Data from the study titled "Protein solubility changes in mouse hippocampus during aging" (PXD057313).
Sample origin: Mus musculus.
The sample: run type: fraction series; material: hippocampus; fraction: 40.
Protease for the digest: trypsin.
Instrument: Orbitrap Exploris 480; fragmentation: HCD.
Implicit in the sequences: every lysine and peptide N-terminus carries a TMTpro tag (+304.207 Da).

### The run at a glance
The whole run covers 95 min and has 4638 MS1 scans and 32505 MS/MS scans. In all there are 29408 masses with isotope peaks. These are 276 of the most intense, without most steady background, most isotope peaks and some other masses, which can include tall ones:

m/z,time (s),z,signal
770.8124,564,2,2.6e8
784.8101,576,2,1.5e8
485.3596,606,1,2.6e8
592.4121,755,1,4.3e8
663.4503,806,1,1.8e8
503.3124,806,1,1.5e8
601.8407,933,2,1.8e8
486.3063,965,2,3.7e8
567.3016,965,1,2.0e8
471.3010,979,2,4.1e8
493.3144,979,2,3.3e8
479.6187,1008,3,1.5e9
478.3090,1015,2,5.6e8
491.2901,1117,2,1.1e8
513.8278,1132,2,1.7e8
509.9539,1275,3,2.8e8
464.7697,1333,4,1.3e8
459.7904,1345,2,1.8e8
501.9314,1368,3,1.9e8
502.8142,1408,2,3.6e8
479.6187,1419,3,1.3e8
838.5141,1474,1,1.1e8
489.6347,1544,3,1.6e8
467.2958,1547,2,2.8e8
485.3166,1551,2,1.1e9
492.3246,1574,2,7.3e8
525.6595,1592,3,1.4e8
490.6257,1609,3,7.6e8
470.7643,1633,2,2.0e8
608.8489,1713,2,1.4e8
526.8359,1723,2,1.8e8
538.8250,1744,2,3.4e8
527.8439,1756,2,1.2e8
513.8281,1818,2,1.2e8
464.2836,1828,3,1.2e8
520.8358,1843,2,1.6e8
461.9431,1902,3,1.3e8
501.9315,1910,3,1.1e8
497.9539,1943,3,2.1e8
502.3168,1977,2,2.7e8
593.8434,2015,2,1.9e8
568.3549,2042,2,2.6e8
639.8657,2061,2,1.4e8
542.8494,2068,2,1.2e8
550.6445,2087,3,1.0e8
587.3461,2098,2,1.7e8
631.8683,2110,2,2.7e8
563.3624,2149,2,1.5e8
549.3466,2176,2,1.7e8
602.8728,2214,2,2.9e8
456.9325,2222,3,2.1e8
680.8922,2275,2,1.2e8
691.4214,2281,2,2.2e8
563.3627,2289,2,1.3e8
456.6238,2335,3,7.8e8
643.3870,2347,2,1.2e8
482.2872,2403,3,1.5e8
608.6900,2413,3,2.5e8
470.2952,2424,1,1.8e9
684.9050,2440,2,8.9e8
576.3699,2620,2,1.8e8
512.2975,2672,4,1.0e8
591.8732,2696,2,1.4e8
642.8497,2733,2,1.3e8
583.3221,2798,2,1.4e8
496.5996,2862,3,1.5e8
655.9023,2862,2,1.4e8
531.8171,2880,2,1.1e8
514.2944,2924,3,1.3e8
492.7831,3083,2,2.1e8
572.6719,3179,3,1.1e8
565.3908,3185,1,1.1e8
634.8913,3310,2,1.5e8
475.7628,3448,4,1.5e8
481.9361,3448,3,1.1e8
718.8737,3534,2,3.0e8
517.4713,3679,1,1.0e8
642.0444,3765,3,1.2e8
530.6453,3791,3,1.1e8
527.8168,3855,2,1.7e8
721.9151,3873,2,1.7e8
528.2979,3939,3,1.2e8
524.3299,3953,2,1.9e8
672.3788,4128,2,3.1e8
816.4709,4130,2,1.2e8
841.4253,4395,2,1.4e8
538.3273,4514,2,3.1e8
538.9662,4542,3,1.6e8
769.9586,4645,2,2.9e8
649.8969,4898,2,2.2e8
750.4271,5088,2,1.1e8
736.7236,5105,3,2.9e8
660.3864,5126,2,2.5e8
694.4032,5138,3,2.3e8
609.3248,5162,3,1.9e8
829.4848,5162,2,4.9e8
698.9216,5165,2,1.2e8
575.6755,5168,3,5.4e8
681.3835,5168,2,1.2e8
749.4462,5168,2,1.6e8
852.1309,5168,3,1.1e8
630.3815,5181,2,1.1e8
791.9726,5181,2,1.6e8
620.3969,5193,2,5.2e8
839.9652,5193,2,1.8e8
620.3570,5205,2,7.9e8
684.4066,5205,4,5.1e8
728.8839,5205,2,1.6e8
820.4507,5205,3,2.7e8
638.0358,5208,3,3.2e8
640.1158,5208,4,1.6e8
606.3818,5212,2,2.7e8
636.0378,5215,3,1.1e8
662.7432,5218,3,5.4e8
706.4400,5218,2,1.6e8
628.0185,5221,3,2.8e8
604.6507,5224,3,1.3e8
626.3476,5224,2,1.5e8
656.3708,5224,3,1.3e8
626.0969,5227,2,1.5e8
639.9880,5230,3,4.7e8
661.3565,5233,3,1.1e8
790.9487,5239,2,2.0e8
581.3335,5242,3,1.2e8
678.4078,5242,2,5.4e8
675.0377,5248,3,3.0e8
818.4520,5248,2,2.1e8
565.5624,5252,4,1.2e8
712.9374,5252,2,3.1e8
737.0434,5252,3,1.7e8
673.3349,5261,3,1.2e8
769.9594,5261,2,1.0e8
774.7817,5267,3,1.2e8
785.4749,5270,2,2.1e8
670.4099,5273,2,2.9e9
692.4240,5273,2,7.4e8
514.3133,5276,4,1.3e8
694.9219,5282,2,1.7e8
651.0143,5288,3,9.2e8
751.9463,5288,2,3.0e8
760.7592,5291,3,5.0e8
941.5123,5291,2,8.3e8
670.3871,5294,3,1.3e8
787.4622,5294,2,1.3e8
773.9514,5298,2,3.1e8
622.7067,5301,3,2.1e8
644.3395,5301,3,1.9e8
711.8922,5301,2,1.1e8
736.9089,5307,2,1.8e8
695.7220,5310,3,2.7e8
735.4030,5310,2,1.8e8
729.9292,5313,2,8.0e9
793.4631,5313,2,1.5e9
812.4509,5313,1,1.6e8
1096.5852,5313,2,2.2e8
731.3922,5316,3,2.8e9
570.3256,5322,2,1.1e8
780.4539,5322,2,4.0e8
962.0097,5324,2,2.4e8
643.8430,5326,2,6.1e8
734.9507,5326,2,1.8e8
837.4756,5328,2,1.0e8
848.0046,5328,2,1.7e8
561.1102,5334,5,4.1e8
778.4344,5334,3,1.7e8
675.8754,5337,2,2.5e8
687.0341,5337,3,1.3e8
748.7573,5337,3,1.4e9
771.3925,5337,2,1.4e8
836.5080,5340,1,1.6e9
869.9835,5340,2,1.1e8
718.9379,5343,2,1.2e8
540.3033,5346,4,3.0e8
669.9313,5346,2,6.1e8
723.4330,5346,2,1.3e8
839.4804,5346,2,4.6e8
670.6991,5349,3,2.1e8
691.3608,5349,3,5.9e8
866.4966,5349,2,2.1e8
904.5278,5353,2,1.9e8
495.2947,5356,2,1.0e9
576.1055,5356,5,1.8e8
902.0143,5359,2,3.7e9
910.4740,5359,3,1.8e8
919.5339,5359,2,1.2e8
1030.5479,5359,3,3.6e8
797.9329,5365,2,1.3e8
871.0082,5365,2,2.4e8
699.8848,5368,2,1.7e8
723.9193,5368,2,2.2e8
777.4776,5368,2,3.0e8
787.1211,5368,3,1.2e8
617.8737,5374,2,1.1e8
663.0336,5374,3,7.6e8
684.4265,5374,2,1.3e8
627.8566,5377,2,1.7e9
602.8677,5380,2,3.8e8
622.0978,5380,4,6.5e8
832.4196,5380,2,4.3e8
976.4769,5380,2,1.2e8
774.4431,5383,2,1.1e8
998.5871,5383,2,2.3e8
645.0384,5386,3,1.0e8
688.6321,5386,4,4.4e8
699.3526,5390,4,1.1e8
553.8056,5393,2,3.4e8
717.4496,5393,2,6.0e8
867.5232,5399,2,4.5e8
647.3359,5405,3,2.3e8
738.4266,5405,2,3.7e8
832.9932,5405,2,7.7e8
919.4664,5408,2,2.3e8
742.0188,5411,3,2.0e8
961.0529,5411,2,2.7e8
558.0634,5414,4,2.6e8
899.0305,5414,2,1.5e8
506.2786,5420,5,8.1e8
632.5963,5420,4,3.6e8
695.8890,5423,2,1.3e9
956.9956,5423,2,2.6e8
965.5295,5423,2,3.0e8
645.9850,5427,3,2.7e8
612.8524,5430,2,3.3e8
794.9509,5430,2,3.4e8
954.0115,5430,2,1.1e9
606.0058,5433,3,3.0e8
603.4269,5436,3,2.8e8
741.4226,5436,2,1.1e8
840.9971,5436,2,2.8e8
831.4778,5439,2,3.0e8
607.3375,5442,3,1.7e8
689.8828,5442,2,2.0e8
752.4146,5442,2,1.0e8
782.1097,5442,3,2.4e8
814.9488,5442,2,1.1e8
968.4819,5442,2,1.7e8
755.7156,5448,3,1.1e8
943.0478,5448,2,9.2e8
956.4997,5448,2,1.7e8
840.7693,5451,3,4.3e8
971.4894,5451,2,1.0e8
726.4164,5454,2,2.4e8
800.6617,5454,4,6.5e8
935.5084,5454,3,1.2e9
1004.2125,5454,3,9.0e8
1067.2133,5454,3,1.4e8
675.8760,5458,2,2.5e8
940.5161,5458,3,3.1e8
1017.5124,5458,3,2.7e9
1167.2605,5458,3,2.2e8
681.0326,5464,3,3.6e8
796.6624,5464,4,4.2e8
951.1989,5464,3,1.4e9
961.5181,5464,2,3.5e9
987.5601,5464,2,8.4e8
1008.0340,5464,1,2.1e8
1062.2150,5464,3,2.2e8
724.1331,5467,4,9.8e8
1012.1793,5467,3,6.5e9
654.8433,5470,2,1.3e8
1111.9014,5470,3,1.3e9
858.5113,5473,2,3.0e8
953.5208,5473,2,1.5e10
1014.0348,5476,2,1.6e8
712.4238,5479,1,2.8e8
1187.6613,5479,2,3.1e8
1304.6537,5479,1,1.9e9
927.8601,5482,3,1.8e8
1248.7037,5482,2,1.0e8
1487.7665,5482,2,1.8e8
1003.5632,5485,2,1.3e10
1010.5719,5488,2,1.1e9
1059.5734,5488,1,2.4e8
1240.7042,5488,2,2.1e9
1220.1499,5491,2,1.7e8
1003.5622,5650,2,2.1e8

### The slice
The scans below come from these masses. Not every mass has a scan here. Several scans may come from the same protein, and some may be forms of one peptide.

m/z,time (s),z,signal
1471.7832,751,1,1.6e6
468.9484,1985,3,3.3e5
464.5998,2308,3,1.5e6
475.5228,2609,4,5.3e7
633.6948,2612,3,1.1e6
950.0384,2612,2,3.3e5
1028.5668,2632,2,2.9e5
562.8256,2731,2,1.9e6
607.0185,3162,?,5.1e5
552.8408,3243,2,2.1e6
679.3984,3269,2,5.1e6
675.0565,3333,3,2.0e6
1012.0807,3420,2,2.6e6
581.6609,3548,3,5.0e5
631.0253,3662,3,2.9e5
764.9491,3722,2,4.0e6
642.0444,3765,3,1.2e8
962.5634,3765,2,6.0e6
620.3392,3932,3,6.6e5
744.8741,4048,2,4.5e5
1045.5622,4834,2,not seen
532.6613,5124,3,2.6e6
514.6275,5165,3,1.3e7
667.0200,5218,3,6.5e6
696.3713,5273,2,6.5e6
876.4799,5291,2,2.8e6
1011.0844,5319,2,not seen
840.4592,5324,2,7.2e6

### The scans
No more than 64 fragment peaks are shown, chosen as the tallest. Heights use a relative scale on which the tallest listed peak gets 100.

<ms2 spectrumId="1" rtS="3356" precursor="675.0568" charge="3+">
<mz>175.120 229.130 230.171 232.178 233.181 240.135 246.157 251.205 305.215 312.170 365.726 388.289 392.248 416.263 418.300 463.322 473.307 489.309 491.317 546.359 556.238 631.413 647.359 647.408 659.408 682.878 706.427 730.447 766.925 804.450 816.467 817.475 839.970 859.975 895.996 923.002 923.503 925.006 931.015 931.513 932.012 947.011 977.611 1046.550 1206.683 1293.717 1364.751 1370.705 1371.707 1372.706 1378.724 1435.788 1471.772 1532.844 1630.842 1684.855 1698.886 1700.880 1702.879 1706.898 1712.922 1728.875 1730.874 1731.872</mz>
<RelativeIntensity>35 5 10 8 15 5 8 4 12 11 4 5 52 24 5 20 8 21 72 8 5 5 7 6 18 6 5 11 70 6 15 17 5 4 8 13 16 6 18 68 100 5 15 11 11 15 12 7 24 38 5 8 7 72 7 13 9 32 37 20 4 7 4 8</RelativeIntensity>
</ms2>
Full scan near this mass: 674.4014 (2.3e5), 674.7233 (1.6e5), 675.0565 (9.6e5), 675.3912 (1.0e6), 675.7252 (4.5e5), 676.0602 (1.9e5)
Peak identities: y13 (1532.84) | b2 (491.32) | y13²⁺ (766.93) | b8 (931.51) | b1 (392.25) | y1 (175.12) | y4 (416.26) | y6²⁺ (489.31) | a2 (463.32) | b4 (659.41) | b6 (817.48) | y10 (1293.72) | y6 (977.61) | whole tag (305.22) | y11 (1364.75) | b5 (730.45) | b9 (1046.55) | y9 (1206.68) | b2-H2O (473.31) | y12 (1435.79) | y2 (246.16) | y10²⁺ (647.36) | y11²⁺ (682.88) | b11²⁺ (804.45) | b12²⁺ (839.97) | a4 (631.41) | y2-NH3 (229.13) | internal PAA (240.14)
Suggested sequence: SVPAASGGDKEAVAR
Probability: 0.99
Other candidates: none in contention
From: Neurabin-2 (Ppp1r9b, Q6R891)

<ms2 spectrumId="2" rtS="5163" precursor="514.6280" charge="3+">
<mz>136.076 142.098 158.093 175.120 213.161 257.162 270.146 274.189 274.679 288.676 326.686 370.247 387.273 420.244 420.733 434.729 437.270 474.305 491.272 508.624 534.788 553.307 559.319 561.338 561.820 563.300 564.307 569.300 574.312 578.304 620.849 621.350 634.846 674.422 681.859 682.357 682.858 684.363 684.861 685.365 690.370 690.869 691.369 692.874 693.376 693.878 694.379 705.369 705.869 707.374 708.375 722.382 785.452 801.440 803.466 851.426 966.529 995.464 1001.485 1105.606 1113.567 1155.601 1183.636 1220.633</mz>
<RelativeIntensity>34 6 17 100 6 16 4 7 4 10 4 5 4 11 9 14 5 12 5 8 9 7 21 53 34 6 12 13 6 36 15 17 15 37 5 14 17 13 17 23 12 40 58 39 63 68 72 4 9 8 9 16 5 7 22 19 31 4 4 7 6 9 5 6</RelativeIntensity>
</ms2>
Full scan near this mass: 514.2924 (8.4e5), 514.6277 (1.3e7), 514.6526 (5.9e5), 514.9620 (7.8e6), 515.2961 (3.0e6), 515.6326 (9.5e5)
Peak identities: y1 (175.12) | y5 (561.34) | y6 (674.42) | b7²⁺ (578.30) | Imm-Y (136.08) | y9²⁺ (561.82) | y8 (966.53) | y7 (803.47) | b2-NH3 (559.32) | b4-NH3 (851.43) | y1-NH3 (158.09) | b3-NH3 (722.38) | y2-NH3 (257.16) | b8²⁺ (634.85) | b4²⁺ (434.73) | b7-H2O²⁺ (569.30) | y4 (474.31) | b1 (420.24) | b2²⁺ (288.68) | b6²⁺ (534.79) | b7 (1155.60) | prec-H2O³⁺ (508.62) | y2 (274.19) | y9-NH3 (1105.61) | y9-NH3²⁺ (553.31) | internal LV (213.16) | y7-H2O (785.45) | b5²⁺ (491.27) | y3-NH3 (370.25) | y3 (387.27)
Suggested sequence: DRYEISSLVR
Probability: 0.99
Other candidates: none in contention
From: Aggrecan core protein (Acan, Q61282)

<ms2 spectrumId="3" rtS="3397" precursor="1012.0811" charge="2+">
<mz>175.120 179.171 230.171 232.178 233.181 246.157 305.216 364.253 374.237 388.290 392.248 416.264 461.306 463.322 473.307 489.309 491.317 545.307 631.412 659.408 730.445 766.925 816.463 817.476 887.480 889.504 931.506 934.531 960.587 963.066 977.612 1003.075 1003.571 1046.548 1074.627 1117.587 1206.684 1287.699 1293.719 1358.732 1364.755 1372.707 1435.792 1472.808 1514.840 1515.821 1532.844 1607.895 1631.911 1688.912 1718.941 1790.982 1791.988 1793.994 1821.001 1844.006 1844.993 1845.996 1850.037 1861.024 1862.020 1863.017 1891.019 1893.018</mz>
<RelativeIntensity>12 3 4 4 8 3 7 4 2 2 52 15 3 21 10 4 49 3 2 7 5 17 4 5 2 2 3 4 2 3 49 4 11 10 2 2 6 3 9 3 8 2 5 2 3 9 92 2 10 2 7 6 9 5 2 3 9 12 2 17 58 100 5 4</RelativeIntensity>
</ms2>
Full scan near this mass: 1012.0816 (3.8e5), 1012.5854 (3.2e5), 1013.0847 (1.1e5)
The same neutral mass as scan 1, in a different charge state. Recurring here: scan 1's y4, y6, y9, y10, y11, y12, y13 and y13²⁺.
Peak identities: y13 (1532.84) | b1 (392.25) | y6 (977.61) | b2 (491.32) | a2 (463.32) | y13²⁺ (766.93) | y4 (416.26) | y1 (175.12) | prec-NH3²⁺ (1003.57) | y14 (1631.91) | b2-H2O (473.31) | b9 (1046.55) | y13-NH3 (1515.82) | y10 (1293.72) | y11 (1364.76) | b4 (659.41) | whole tag (305.22) | y9 (1206.68) | b5 (730.45) | y12 (1435.79) | b6 (817.48) | y14²⁺ (816.46) | prec-H2O²⁺ (1003.08) | a1 (364.25) | y5 (545.31) | y2 (246.16) | y13-H2O (1514.84) | y6-NH3 (960.59) | y7-H2O (1074.63) | a4 (631.41) | b11 (1607.90) | b13²⁺ (889.50)
Suggested sequence: SVPAASGGDKEAVAR
Probability: 0.99
Other candidates: none in contention
From: Neurabin-2 (Ppp1r9b, Q6R891)

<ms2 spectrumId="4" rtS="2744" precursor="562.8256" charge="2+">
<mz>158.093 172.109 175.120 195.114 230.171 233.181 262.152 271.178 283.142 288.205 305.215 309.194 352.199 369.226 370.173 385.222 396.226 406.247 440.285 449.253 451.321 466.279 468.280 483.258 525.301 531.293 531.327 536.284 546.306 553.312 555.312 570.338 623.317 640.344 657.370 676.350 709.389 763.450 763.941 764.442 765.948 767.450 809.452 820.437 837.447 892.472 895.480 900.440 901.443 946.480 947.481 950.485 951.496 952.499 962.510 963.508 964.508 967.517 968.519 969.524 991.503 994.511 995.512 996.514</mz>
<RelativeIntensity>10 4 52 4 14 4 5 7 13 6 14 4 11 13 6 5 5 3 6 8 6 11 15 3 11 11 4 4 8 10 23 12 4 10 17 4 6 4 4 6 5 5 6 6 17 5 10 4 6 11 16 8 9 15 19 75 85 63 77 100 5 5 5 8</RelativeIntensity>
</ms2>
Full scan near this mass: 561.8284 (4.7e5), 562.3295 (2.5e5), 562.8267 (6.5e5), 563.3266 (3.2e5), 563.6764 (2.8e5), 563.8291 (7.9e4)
Peak identities: y1 (175.12) | b2 (555.31) | b5 (837.45) | y6 (657.37) | b1 (468.28) | whole tag (305.22) | internal PGQ (283.14) | y5 (570.34) | y6-NH3 (640.34) | y5-NH3 (553.31) | y1-NH3 (158.09) | y2-NH3 (271.18) | b4 (709.39) | y2 (288.21) | internal SPGQ (370.17) | a1 (440.29) | a5 (809.45) | internal PGQL (396.23)
Suggested sequence: YSPGQLR
Probability: 0.90
Other candidates: none in contention
From: Matrix-remodeling-associated protein 7 (Mxra7, Q9CZH7)

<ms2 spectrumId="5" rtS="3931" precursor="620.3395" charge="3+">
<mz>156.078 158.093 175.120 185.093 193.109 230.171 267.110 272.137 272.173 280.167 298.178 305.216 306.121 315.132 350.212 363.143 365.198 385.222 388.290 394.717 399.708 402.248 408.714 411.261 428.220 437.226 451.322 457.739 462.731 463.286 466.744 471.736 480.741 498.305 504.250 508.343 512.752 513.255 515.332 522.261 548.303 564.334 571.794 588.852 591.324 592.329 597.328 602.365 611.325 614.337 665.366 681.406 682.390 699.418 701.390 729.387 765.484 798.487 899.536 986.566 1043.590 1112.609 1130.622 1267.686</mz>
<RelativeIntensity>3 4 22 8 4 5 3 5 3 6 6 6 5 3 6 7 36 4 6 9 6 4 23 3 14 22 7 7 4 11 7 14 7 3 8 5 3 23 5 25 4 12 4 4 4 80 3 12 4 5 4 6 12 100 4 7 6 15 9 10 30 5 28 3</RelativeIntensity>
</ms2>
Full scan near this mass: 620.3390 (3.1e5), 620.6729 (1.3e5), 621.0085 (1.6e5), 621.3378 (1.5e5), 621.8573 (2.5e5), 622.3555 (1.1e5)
Peak identities: y6 (699.42) | b3 (592.33) | b4²⁺ (365.20) | y10 (1043.59) | y11 (1130.62) | b8-H2O²⁺ (522.26) | b5²⁺ (408.71) | b6²⁺ (437.23) | y1 (175.12) | y7 (798.49) | b7-H2O²⁺ (471.74) | b6-H2O²⁺ (428.22) | y5 (602.37) | a3 (564.33) | y6-NH3 (682.39) | b2 (463.29) | y9 (986.57) | y8 (899.54) | internal PS (185.09) | b4 (729.39) | b7²⁺ (480.74) | whole tag (305.22) | y6²⁺ (350.21) | b5-H2O²⁺ (399.71) | internal TVP (298.18) | y6-H2O (681.41) | internal TVP-H2O (280.17) | y2-NH3 (272.14) | prec-H2O³⁺ (614.34) | y11-H2O (1112.61) | y4 (515.33) | a4 (701.39) | y1-NH3 (158.09) | y3-NH3 (385.22) | y3 (402.25) | b9-H2O²⁺ (571.79) | y12 (1267.69) | internal PSIL (411.26) | internal EH (267.11) | y4-NH3 (498.31)
Suggested sequence: GTEHSGSTVPSILNR
Probability: 0.99
Other candidates: none in contention
From: Isoform A1-I of V-type proton ATPase 116 kDa subunit a 1 (Atp6v0a1, Q9Z1G4-2) (or a close relative)

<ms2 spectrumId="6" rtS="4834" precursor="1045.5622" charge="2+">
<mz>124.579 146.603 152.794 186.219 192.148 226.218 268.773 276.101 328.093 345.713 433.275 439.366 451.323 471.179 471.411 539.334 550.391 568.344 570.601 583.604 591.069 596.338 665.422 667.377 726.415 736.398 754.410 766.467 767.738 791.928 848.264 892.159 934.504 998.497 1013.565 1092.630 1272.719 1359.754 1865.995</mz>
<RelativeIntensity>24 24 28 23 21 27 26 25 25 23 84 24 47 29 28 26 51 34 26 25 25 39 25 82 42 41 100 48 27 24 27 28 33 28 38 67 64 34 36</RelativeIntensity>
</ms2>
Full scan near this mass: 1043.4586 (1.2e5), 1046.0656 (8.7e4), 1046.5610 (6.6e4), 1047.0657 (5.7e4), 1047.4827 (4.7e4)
Peak identities: b4 (754.41) | b1 (433.28) | b3 (667.38) | y7 (1092.63) | y9-CH4SO (1272.72) | y2 (550.39) | y4 (766.47) | y1 (451.32) | a4 (726.42) | b4-H2O (736.40) | b2 (596.34) | prec-CH4SO²⁺ (1013.57) | y10-CH4SO (1359.75) | a2 (568.34) | b6-CH4SO (934.50) | b6 (998.50) | y3 (665.42)
Suggested sequence: QYASPM(ox)PTQTDVK
Probability: 0.99
Other candidates: none in contention
From: EH domain-binding protein 1 (Ehbp1, Q69ZW3)

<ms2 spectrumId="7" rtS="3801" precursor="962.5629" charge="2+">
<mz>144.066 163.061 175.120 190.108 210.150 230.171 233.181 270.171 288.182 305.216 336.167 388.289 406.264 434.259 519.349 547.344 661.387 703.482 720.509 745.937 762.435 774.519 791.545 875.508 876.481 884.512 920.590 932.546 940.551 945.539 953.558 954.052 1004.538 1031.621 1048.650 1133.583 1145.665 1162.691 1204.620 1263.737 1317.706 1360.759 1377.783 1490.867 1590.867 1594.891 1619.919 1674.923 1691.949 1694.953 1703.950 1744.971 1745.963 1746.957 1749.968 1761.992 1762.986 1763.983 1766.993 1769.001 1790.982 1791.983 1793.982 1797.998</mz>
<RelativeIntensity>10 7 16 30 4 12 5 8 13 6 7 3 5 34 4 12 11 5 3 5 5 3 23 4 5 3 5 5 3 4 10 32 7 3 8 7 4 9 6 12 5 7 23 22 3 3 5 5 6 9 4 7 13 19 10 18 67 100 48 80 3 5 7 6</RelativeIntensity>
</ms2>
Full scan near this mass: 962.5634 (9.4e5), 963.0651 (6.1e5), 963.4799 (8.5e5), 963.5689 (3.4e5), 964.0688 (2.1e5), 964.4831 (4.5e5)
Peak identities: b1 (434.26) | prec-NH3²⁺ (954.05) | y4 (791.55) | y9 (1377.78) | y10 (1490.87) | y1 (175.12) | y8 (1263.74) | b2 (547.34) | b3 (661.39) | prec-H2O²⁺ (953.56) | y7 (1162.69) | y6 (1048.65) | b7 (1133.58) | y9-NH3 (1360.76) | b6 (1004.54) | whole tag (305.22) | b8 (1204.62) | a1 (406.26) | y5 (920.59) | b4 (762.44) | y10²⁺ (745.94) | b5 (876.48) | y3-NH3 (703.48) | b9 (1317.71) | a2 (519.35) | y7-NH3 (1145.67) | b10²⁺ (875.51) | y3 (720.51) | y4-NH3 (774.52) | y6-NH3 (1031.62)
Suggested sequence: EINTNQEALKR
Probability: 0.99
Other candidates: none in contention
From: Isoform A1-I of V-type proton ATPase 116 kDa subunit a 1 (Atp6v0a1, Q9Z1G4-2) (or a close relative)

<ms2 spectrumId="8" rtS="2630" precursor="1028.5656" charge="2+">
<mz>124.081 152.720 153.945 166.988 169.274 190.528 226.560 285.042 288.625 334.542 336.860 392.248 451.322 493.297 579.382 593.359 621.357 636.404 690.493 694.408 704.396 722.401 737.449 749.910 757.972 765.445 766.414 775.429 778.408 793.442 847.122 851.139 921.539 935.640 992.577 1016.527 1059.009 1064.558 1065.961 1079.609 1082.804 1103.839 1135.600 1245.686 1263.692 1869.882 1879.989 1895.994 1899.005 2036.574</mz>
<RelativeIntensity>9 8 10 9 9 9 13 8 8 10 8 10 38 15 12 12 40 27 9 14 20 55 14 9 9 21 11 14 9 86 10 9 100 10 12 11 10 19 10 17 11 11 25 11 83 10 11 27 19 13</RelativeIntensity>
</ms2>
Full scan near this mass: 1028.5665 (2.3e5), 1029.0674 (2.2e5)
Peak identities: y6 (921.54) | b5 (793.44) | y10 (1263.69) | b4 (722.40) | b3 (621.36) | y1 (451.32) | y3 (636.40) | b9 (1135.60) | a5 (765.45) | b4-H2O (704.40) | b8 (1064.56) | y8 (1079.61) | b2 (493.30) | b5-H2O (775.43) | a4 (694.41) | y4 (737.45) | y7 (992.58) | a3 (593.36) | y2 (579.38) | y10-H2O (1245.69) | b1 (392.25)
Suggested sequence: STQTAPSSAPSTGQK
Probability: 0.99
Other candidates: none in contention
From: Nuclear pore complex protein Nup214 (Nup214, Q80U93)

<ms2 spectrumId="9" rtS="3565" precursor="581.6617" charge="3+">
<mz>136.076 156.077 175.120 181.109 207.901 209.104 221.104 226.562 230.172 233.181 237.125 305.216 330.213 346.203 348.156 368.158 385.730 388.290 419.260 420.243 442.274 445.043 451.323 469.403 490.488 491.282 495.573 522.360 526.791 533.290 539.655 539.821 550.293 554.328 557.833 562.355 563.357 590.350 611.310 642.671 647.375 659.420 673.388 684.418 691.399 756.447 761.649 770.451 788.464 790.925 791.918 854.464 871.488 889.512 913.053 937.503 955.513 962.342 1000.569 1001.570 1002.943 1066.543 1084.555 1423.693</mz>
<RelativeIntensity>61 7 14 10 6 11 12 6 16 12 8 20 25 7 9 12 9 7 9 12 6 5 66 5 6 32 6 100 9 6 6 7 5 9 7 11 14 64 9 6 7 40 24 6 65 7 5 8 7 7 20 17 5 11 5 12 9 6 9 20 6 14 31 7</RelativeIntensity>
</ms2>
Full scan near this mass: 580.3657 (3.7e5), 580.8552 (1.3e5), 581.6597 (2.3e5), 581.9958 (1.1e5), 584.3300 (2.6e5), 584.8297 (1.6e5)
Peak identities: y2 (522.36) | y1 (451.32) | b4 (691.40) | b3 (590.35) | Imm-Y (136.08) | y3 (659.42) | b2 (491.28) | b7 (1084.56) | y3²⁺ (330.21) | b4-H2O (673.39) | whole tag (305.22) | b5 (854.46) | b7-H2O (1066.54) | b6-H2O (937.50) | b1 (420.24) | internal TEH (368.16) | a3 (562.36) | y5 (889.51) | internal HA (209.10) | internal HA-CO (181.11) | b6 (955.51) | y4-H2O²⁺ (385.73) | b8²⁺ (611.31) | y6²⁺ (526.79) | y4-H2O (770.45) | y4 (788.46)
Suggested sequence: DAVTYTEHAK
Probability: 0.99
Other candidates: none in contention
From: Histone H4 (H4c1, P62806)

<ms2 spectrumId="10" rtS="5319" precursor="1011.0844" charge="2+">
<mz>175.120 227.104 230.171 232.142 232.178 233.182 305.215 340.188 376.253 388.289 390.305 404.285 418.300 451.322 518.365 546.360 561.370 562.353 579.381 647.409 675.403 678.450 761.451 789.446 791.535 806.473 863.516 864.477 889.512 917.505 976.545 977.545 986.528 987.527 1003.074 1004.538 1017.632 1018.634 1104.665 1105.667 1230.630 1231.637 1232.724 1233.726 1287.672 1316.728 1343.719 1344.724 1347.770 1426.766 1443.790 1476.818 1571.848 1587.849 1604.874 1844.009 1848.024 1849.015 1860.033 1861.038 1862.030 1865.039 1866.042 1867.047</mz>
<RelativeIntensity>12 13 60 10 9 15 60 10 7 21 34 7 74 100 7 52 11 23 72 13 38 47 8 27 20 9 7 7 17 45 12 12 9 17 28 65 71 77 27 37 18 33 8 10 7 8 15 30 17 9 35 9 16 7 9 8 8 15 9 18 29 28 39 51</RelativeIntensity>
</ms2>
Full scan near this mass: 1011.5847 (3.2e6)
Peak identities: y1 (451.32) | y6 13C (1018.63) | b1 (418.30) | y2 (579.38) | y6 (1017.63) | b6 (1004.54) | whole tag (305.22) | b2 (546.36) | y3 (678.45) | b5 (917.51) | b3 (675.40) | y7 13C (1105.67) | a1 (390.31) | b4 (789.45) | y7 (1104.67) | y2-NH3 (562.35) | y4 (791.54) | b8 (1230.63) | a5 (889.51) | b9 (1343.72) | internal PE (227.10) | a3 (647.41) | a6 13C (977.55) | a6 (976.55) | y2-H2O (561.37) | y8 13C (1233.73) | internal PEL (340.19) | b6-H2O (986.53) | a4 (761.45) | y8 (1232.72) | a2 (518.37)
Suggested sequence: LQENQSPELVQK
Probability: 0.99
Other candidates: none in contention
From: Protein OS-9 (Os9, Q8K2C7)

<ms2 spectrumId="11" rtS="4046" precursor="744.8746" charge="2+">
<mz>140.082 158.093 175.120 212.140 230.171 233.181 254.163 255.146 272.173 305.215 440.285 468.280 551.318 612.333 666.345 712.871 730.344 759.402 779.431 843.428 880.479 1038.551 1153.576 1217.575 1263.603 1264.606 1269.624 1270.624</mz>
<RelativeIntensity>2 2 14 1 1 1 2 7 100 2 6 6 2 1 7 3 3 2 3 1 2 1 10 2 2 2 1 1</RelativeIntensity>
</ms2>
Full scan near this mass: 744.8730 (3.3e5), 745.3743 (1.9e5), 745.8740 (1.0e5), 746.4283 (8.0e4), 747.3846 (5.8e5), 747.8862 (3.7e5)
Peak identities: y2 (272.17) | y1 (175.12) | b8-CH4SO (1153.58) | b3-CH4SO (666.35) | y2-NH3 (255.15) | b1 (468.28) | a1 (440.29) | b3 (730.34) | prec-CH4SO²⁺ (712.87) | b4-CH4SO (779.43) | whole tag (305.22) | y2-H2O (254.16) | y7 (759.40) | b8 (1217.58) | y1-NH3 (158.09) | b5-CH4SO (880.48) | b2-CH4SO (551.32) | b4 (843.43) | b7-CH4SO (1038.55)
Suggested sequence: YM(ox)DITGTDPR
Probability: 0.99
Other candidates: none in contention
From: NACHT and WD repeat domain-containing protein 2 (Nwd2, Q6P5U7)

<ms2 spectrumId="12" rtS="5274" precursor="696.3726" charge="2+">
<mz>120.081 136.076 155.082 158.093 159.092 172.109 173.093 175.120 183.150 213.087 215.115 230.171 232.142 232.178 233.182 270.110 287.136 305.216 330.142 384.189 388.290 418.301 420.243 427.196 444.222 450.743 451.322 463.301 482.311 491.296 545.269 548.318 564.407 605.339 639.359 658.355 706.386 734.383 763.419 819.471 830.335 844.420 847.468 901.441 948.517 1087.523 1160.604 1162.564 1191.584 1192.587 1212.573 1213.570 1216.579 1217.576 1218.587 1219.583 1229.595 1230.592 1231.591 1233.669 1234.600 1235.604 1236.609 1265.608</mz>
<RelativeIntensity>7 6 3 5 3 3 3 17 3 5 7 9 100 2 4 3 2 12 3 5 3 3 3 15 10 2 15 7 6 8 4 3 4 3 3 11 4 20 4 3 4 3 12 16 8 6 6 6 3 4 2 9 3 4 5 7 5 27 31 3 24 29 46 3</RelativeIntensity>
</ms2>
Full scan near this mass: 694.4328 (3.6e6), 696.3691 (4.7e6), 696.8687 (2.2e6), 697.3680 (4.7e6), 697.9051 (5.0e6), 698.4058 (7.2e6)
Peak identities: y2 (232.14) | b4 (734.38) | y1 (175.12) | y9 (901.44) | y4-NH3 (427.20) | whole tag (305.22) | b5 (847.47) | y6 (658.36) | y4 (444.22) | b1 (491.30) | b6 (948.52) | a1 (463.30) | y2-NH3 (215.12) | b8 (1160.60) | internal PD (213.09) | y1-NH3 (158.09) | a4 (706.39) | y5 (545.27) | a5 (819.47) | y3-NH3 (330.14) | b3 (605.34) | Imm-W (159.09) | y8 (844.42) | b2 (548.32) | internal PDG (270.11)
Suggested sequence: WGGELTPDGR
Probability: 0.99
Other candidates: none in contention
From: Inositol hexakisphosphate and diphosphoinositol-pentakisphosphate kinase 1 (Ppip5k1, A2ARP1)

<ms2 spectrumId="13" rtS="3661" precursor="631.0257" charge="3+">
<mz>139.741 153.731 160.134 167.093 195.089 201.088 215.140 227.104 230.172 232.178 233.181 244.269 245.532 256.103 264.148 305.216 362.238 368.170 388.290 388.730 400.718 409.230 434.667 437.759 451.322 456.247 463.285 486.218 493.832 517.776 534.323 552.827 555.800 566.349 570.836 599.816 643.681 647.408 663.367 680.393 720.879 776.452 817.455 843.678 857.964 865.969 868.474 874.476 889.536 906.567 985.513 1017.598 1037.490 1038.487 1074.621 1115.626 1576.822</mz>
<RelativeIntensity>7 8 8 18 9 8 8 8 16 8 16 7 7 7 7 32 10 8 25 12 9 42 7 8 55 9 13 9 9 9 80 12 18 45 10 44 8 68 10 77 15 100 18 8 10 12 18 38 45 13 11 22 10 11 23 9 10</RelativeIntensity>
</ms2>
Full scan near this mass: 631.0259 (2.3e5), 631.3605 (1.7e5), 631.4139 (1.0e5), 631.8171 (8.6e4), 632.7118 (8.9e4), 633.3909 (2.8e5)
Peak identities: b5 (776.45) | b3 (534.32) | y3 (680.39) | b4 (647.41) | y1 (451.32) | b6 (889.54) | y2 (566.35) | y4²⁺ (409.23) | y5 (874.48) | whole tag (305.22) | b8 (1074.62) | b7 (1017.60) | y4 (817.46) | internal GH-CO (167.09) | b11²⁺ (720.88) | b2 (463.29) | y6-NH3 (985.51) | b1 (362.24) | b10²⁺ (663.37) | y7 (1115.63) | internal GH (195.09) | y4-NH3²⁺ (400.72)
Suggested sequence: GTAIELQGHNDK
Probability: 0.99
Other candidates: none in contention
From: WD repeat and FYVE domain-containing protein 2 (Wdfy2, Q8BUB4)

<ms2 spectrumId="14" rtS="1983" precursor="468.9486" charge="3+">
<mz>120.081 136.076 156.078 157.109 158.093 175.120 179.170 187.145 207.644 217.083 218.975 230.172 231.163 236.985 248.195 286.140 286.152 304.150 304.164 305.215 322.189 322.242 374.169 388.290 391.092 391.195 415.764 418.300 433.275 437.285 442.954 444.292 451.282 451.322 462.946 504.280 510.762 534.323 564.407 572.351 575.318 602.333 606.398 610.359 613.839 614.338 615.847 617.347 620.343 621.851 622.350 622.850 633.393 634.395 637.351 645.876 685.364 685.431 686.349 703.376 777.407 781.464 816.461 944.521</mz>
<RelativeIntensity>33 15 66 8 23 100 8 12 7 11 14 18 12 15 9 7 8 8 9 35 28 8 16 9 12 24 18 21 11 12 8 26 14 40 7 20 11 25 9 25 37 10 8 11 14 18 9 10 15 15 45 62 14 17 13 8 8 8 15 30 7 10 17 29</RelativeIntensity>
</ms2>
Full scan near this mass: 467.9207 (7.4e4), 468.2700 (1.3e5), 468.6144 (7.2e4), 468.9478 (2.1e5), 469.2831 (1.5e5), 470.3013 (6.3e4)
Peak identities: y1 (175.12) | y5 (575.32) | whole tag (305.22) | y6 (703.38) | y8 (944.52) | b2-NH3 (572.35) | y3 (391.20) | y1-NH3 (158.09) | y4 (504.28) | b4²⁺ (415.76) | y7 (816.46) | y3-NH3 (374.17) | y6-NH3 (686.35) | b5²⁺ (451.28) | b1²⁺ (231.16) | y2 (304.16) | y2-H2O (286.15) | y1-H2O (157.11) | b3-NH3 (685.43) | y6-H2O (685.36) | prec-H2O³⁺ (462.95)
Suggested sequence: RQLQAISER
Probability: 0.99
Other candidates: none in contention
From: WASH complex subunit 1 (Washc1, Q8VDD8)

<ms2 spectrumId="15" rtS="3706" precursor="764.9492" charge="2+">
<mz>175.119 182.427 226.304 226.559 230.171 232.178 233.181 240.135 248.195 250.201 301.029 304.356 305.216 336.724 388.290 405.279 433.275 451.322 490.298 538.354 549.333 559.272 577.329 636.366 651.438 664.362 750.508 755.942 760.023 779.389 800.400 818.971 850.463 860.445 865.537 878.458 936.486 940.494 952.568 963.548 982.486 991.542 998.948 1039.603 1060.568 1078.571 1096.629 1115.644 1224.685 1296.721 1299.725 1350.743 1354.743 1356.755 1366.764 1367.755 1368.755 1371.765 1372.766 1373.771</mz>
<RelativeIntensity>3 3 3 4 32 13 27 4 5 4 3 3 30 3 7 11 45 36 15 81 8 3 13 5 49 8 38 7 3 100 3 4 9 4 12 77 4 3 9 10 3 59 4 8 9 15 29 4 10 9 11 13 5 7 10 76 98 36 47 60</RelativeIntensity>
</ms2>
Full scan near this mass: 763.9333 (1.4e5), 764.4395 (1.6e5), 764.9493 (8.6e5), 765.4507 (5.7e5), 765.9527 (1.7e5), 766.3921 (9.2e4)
Peak identities: b5 (779.39) | y2 (538.35) | b6 (878.46) | b7 (991.54) | y3 (651.44) | b1 (433.28) | y4 (750.51) | y1 (451.32) | whole tag (305.22) | y8 (1096.63) | b2 (490.30) | b8 (1078.57) | b3 (577.33) | y5 (865.54) | a1 (405.28) | a7 (963.55) | y6 (952.57) | a6 (850.46) | b8-H2O (1060.57) | b4 (664.36) | y7 (1039.60) | a3 (549.33) | prec-H2O²⁺ (755.94) | a4 (636.37) | b6-H2O (860.45)
Suggested sequence: QGSSDVISK
Probability: 0.99
Other candidates: none in contention
From: Constitutive coactivator of PPAR-gamma-like protein 2 (Fam120c, Q8C3F2)

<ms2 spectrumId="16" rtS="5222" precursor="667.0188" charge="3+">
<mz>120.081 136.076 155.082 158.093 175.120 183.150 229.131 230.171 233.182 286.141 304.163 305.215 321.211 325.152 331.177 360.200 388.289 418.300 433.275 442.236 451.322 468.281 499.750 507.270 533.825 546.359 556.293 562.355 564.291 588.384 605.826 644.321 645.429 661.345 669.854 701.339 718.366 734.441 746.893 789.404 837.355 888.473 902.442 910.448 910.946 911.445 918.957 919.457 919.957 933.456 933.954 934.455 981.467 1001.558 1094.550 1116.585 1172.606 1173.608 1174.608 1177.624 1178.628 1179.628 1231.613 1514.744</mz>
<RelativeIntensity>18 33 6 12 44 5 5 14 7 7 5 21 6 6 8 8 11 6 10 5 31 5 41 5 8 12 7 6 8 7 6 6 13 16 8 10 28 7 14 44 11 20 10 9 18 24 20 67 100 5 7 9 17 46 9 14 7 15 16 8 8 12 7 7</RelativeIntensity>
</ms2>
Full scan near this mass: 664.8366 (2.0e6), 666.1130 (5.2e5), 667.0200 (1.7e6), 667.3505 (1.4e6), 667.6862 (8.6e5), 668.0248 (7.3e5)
Peak identities: y11 (1001.56) | y1 (175.12) | y9 (789.40) | b6²⁺ (499.75) | Imm-Y (136.08) | y8 (718.37) | whole tag (305.22) | y10 (888.47) | Imm-F (120.08) | b6-NH3 (981.47) | y7 (661.35) | y12 (1116.59) | b12²⁺ (746.89) | y1-NH3 (158.09) | y8-NH3 (701.34) | b7-NH3 (1094.55) | b10²⁺ (669.85) | y6 (564.29) | y7²⁺ (331.18) | y4 (360.20) | b7²⁺ (556.29) | y16-NH3 (1514.74) | y13 (1231.61) | b8²⁺ (605.83) | internal GP (155.08) | y7-NH3 (644.32) | y2-NH3 (229.13) | b5²⁺ (442.24) | y5 (507.27) | b1 (468.28)
Suggested sequence: YGSRDDLVAGPGFGGAR
Probability: 0.99
Other candidates: none in contention
From: Palmitoyltransferase ZDHHC8 (Zdhhc8, Q5Y5T5)

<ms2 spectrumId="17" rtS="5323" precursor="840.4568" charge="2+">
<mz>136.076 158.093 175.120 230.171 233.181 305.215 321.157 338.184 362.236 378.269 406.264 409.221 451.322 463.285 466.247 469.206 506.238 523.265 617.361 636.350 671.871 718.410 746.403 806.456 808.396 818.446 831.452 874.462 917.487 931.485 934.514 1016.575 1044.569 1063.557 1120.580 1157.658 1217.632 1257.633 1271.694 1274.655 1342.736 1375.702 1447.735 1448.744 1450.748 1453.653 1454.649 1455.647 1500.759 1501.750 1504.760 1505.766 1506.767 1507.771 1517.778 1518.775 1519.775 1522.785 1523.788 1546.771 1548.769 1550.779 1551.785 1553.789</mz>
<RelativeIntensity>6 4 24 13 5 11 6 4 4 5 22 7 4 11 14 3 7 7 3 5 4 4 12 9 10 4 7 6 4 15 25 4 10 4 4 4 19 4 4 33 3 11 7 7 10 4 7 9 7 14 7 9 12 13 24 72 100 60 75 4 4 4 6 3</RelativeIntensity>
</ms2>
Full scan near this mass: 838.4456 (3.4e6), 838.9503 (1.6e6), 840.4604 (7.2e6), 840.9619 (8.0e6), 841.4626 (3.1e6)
Peak identities: y12 (1274.66) | y8 (934.51) | y1 (175.12) | b1 (406.26) | y11 (1217.63) | b7 (931.49) | b5 (746.40) | whole tag (305.22) | b2 (463.29) | b8 (1044.57) | y7 (806.46) | y4 (523.27) | prec-H2O²⁺ (831.45) | y4-NH3 (506.24) | y3 (409.22) | b6 (874.46) | y2-NH3 (321.16) | Imm-Y (136.08) | a1 (378.27) | y5 (636.35) | b10 (1271.69) | a8 (1016.58) | y10 (1120.58) | y1-NH3 (158.09) | y12-NH3 (1257.63) | y2 (338.18) | b9 (1157.66) | a5 (718.41) | y9 (1063.56) | y8-NH3 (917.49) | b11 (1342.74) | b4 (617.36) | internal PGEQG (469.21)
Suggested sequence: TGPGEQGLLNAYR
Probability: 0.99
Other candidates: none in contention
From: FERM domain-containing protein 8 (Frmd8, Q3UFK8)

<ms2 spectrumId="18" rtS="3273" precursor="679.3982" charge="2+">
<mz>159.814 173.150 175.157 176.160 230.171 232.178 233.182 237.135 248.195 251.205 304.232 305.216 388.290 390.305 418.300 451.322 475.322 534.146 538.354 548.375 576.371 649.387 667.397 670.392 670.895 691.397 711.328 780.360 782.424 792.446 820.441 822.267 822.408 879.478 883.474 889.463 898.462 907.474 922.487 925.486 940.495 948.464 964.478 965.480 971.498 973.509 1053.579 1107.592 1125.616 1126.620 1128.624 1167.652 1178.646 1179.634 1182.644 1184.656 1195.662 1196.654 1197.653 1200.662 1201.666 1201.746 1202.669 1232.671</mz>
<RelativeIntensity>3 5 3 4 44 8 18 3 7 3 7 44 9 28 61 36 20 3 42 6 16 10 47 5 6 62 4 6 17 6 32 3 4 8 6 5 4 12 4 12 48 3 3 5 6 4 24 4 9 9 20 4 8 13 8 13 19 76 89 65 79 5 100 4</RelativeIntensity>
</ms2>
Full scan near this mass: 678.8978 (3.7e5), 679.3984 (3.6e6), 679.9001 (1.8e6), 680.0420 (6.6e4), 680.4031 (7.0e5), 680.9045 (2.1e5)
Peak identities: b4 (691.40) | b1 (418.30) | y6 (940.50) | y3 (667.40) | whole tag (305.22) | y2 (538.35) | y1 (451.32) | b5 (820.44) | a1 (390.31) | b2 (475.32) | y4 (782.42) | b3 (576.37) | b6 (907.47) | y3-H2O (649.39) | a6 (879.48) | a3 (548.38) | y5 (883.47) | a5 (792.45) | prec-H2O²⁺ 13C (670.90) | prec-H2O²⁺ (670.39) | b6-H2O (889.46) | y6-H2O (922.49)
Suggested sequence: LGTDESK
Probability: 0.99
Other candidates: none in contention
From: Annexin A11 (Anxa11, P97384)

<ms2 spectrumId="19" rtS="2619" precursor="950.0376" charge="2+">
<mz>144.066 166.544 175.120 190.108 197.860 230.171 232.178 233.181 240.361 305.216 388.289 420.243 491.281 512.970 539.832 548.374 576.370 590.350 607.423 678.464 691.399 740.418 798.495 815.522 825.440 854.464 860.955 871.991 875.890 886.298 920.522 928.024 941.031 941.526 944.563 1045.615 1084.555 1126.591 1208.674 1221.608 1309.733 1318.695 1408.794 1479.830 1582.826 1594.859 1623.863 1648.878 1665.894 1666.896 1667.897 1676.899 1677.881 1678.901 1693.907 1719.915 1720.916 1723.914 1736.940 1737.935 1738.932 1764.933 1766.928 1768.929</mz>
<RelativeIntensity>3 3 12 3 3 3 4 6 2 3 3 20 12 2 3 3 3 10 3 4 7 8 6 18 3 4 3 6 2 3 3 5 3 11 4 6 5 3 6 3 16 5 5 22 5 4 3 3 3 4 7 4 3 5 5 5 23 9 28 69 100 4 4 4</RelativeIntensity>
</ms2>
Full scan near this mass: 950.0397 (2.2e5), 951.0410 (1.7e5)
Against scan 9, this peptide measures about 156.10 Da heavier. Recurring here: that scan's b1, b2, b3, b4, b5 and b7. Shifted by that mass: scan 9's y1 to 607.42 (y2 here), y2 to 678.46 (y3 here), y3 to 815.52 (y4 here), y4 to 944.56 (y5 here), y5 to 1045.62 (y6 here).
Peak identities: y10 (1479.83) | b1 (420.24) | y4 (815.52) | y8 (1309.73) | y1 (175.12) | b2 (491.28) | prec-NH3²⁺ (941.53) | b3 (590.35) | y10²⁺ (740.42) | b4 (691.40) | y6 (1045.62) | y7 (1208.67) | y4-NH3 (798.50) | y9 (1408.79) | b7 (1084.56) | b5 (854.46) | y5 (944.56) | y3 (678.46) | whole tag (305.22) | prec-H2O²⁺ (941.03) | y2 (607.42) | b8 (1221.61)
Suggested sequence: DAVTYTEHAKR
Probability: 0.99
Other candidates: none in contention
From: Histone H4 (H4c1, P62806)

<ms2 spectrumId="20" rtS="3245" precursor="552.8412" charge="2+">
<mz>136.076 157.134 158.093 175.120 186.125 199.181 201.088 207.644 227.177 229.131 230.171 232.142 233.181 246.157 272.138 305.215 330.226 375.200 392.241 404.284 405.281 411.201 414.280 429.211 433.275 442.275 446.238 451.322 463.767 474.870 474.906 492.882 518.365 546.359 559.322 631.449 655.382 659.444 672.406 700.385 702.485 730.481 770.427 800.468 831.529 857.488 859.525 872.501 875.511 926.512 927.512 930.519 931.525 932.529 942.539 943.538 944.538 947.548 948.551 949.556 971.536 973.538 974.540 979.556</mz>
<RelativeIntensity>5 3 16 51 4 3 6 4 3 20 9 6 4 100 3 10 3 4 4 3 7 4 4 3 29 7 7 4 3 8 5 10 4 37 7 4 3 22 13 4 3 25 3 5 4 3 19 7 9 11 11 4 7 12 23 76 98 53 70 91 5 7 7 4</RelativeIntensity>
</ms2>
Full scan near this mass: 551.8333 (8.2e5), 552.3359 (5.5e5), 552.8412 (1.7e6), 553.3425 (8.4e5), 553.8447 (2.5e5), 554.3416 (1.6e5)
Peak identities: y2 (246.16) | y1 (175.12) | b2 (546.36) | b1 (433.28) | b4 (730.48) | b3 (659.44) | y2-NH3 (229.13) | b5 (859.53) | y1-NH3 (158.09) | y6 (672.41) | whole tag (305.22) | y4 (446.24) | a1 (405.28) | y5 (559.32) | a3 (631.45) | a5 (831.53) | a2 (518.37) | y3 (375.20) | y4-NH3 (429.21) | y6-NH3 (655.38) | a4 (702.49)
Suggested sequence: QLIAEAR
Probability: 0.99
Other candidates: none in contention
From: EH domain-binding protein 1 (Ehbp1, Q69ZW3)

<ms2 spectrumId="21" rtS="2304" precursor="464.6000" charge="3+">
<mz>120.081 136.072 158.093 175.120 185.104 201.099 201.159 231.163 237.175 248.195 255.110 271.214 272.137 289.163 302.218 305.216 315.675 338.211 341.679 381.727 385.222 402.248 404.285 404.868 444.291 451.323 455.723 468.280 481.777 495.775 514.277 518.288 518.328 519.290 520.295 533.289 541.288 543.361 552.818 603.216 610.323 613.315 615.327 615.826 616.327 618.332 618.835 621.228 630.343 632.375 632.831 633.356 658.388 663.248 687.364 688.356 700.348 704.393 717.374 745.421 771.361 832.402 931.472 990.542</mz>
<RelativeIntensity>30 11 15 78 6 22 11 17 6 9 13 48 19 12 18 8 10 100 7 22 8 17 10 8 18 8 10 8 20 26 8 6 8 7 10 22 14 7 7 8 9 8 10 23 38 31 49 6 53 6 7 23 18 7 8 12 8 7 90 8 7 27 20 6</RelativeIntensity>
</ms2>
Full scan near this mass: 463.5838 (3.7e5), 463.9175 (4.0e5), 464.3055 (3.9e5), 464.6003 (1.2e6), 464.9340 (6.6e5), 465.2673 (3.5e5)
Peak identities: b3²⁺ (338.21) | y6 (717.37) | y1 (175.12) | y5 (630.34) | y7 (832.40) | b6²⁺ (495.78) | b4²⁺ (381.73) | y4 (533.29) | y8 (931.47) | y2-NH3 (272.14) | b3-NH3 (658.39) | y3 (402.25) | b1²⁺ (231.16) | y1-NH3 (158.09) | y2 (289.16) | y5²⁺ (315.68) | y3-NH3 (385.22) | y6-NH3 (700.35) | whole tag (305.22) | b4-NH3 (745.42) | y5-NH3 (613.32) | b2-NH3 (543.36) | b6 (990.54)
Suggested sequence: RVDSPMLNR
Probability: 0.99
Other candidates: none in contention
From: BR serine/threonine kinase 2 (Brsk2, G3UWV4)

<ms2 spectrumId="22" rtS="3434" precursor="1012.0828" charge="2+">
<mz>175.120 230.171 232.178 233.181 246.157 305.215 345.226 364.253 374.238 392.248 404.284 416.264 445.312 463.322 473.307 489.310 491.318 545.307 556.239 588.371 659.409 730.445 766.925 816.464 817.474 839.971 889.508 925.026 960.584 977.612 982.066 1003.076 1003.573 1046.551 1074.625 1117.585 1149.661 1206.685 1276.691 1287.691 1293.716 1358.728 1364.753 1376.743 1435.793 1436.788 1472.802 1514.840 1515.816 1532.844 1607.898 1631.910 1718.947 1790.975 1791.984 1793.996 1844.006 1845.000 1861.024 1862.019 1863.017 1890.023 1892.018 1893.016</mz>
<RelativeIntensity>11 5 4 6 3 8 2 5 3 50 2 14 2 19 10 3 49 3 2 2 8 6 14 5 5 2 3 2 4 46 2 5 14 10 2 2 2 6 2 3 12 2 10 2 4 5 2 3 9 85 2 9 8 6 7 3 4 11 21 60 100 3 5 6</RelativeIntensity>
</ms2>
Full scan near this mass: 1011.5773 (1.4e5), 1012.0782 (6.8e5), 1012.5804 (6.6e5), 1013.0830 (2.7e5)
The same neutral mass as scan 1, at another charge. The peaks in common include scan 1's y4, y6, y9, y10, y11, y12, y13 and y13²⁺.
Peak identities: y13 (1532.84) | b1 (392.25) | b2 (491.32) | y6 (977.61) | a2 (463.32) | prec-NH3²⁺ (1003.57) | y13²⁺ (766.93) | y4 (416.26) | y10 (1293.72) | y1 (175.12) | b2-H2O (473.31) | b9 (1046.55) | y11 (1364.75) | y14 (1631.91) | y13-NH3 (1515.82) | whole tag (305.22) | b4 (659.41) | b5 (730.45) | y9 (1206.69) | b6 (817.47) | y12 13C (1436.79) | a1 (364.25) | prec-H2O²⁺ (1003.08) | y14²⁺ (816.46) | y12 (1435.79) | y6-NH3 (960.58) | y2 (246.16) | y13-H2O (1514.84) | b13²⁺ (889.51) | y5 (545.31) | b3 (588.37) | b14²⁺ (925.03) | b11 (1607.90) | y10-NH3 (1276.69) | y3 (345.23) | b12²⁺ (839.97) | y8 (1149.66) | y7-H2O (1074.63)
Suggested sequence: SVPAASGGDKEAVAR
Probability: 0.99
Other candidates: none in contention
From: Neurabin-2 (Ppp1r9b, Q6R891)

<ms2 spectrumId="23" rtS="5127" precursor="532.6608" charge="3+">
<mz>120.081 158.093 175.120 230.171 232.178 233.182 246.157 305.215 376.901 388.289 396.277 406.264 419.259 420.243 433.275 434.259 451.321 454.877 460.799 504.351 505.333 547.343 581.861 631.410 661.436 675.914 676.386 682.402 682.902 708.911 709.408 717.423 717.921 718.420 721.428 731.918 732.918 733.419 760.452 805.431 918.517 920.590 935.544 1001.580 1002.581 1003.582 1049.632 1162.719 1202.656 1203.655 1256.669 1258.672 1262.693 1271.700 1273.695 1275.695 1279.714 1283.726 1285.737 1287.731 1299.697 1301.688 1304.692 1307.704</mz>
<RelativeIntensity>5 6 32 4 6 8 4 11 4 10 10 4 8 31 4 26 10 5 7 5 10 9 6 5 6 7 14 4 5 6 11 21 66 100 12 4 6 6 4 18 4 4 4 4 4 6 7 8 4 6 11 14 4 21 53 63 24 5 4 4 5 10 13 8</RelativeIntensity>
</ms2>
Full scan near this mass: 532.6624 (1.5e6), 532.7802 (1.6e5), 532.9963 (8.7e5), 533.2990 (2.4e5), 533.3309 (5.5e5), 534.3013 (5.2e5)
Peak identities: y1 (175.12) | b1 (434.26) | b4 (805.43) | b3 (676.39) | whole tag (305.22) | y4²⁺ (396.28) | b2 (547.34) | y7 (1162.72) | y5²⁺ (460.80) | y6 (1049.63) | b6²⁺ (675.91) | y3-NH3 (661.44) | y1-NH3 (158.09) | y7²⁺ (581.86) | y5 (920.59) | b5 (918.52) | a1 (406.26) | y2 (246.16)
Suggested sequence: ELEELKAR
Probability: 0.99
Other candidates: none in contention
From: Nuclear pore complex protein Nup214 (Nup214, Q80U93)

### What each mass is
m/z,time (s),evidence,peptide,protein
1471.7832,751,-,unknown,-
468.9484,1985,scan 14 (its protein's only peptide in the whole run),RQLQAISER,Washc1 (rests on one peptide)
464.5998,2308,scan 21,RVDSPMLNR,Brsk2
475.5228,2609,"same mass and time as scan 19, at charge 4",DAVTYTEHAKR,H4c1
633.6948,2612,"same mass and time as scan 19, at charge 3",DAVTYTEHAKR,H4c1
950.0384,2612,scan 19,DAVTYTEHAKR,H4c1
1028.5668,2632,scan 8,STQTAPSSAPSTGQK,Nup214
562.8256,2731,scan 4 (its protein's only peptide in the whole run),YSPGQLR,Mxra7 (rests on one peptide)
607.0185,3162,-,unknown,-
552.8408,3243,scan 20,QLIAEAR,Ehbp1
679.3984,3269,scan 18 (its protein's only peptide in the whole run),LGTDESK,Anxa11 (rests on one peptide)
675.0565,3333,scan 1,SVPAASGGDKEAVAR,Ppp1r9b
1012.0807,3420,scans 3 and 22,SVPAASGGDKEAVAR,Ppp1r9b
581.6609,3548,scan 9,DAVTYTEHAK,H4c1
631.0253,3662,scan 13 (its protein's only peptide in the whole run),GTAIELQGHNDK,Wdfy2 (rests on one peptide)
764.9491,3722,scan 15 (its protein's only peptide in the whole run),QGSSDVISK,Fam120c (rests on one peptide)
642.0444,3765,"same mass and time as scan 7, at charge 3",EINTNQEALKR,Atp6v0a1 (or a close relative)
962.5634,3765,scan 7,EINTNQEALKR,Atp6v0a1 (or a close relative)
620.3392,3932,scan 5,GTEHSGSTVPSILNR,Atp6v0a1 (or a close relative)
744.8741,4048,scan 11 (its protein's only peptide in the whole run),YM(ox)DITGTDPR,Nwd2 (rests on one peptide)
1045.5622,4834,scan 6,QYASPM(ox)PTQTDVK,Ehbp1
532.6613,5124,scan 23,ELEELKAR,Nup214
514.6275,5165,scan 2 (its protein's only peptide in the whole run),DRYEISSLVR,Acan (rests on one peptide)
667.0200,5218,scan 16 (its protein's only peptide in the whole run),YGSRDDLVAGPGFGGAR,Zdhhc8 (rests on one peptide)
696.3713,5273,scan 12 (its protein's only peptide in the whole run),WGGELTPDGR,Ppip5k1 (rests on one peptide)
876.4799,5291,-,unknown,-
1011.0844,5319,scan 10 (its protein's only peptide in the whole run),LQENQSPELVQK,Os9 (rests on one peptide)
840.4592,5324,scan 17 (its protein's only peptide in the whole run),TGPGEQGLLNAYR,Frmd8 (rests on one peptide)

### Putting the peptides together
- Scans 5 and 7: 2 peptides of Isoform A1-I of V-type proton ATPase 116 kDa subunit a 1 (Atp6v0a1, Q9Z1G4-2). These scans cover residues 110-120 and 340-354 of its 838 residues. Each could also come from a close relative.
- Scans 6 and 20: 2 peptides of EH domain-binding protein 1 (Ehbp1, Q69ZW3). These scans cover residues 123-135 and 874-880 of its 1231 residues.
- Scans 8 and 23: 2 peptides of Nuclear pore complex protein Nup214 (Nup214, Q80U93). These scans cover residues 645-659 and 710-717 of its 2085 residues.
- Scans 9 and 19: 2 peptides of Histone H4 (H4c1, P62806). These scans cover residues 69-79 of its 103 residues.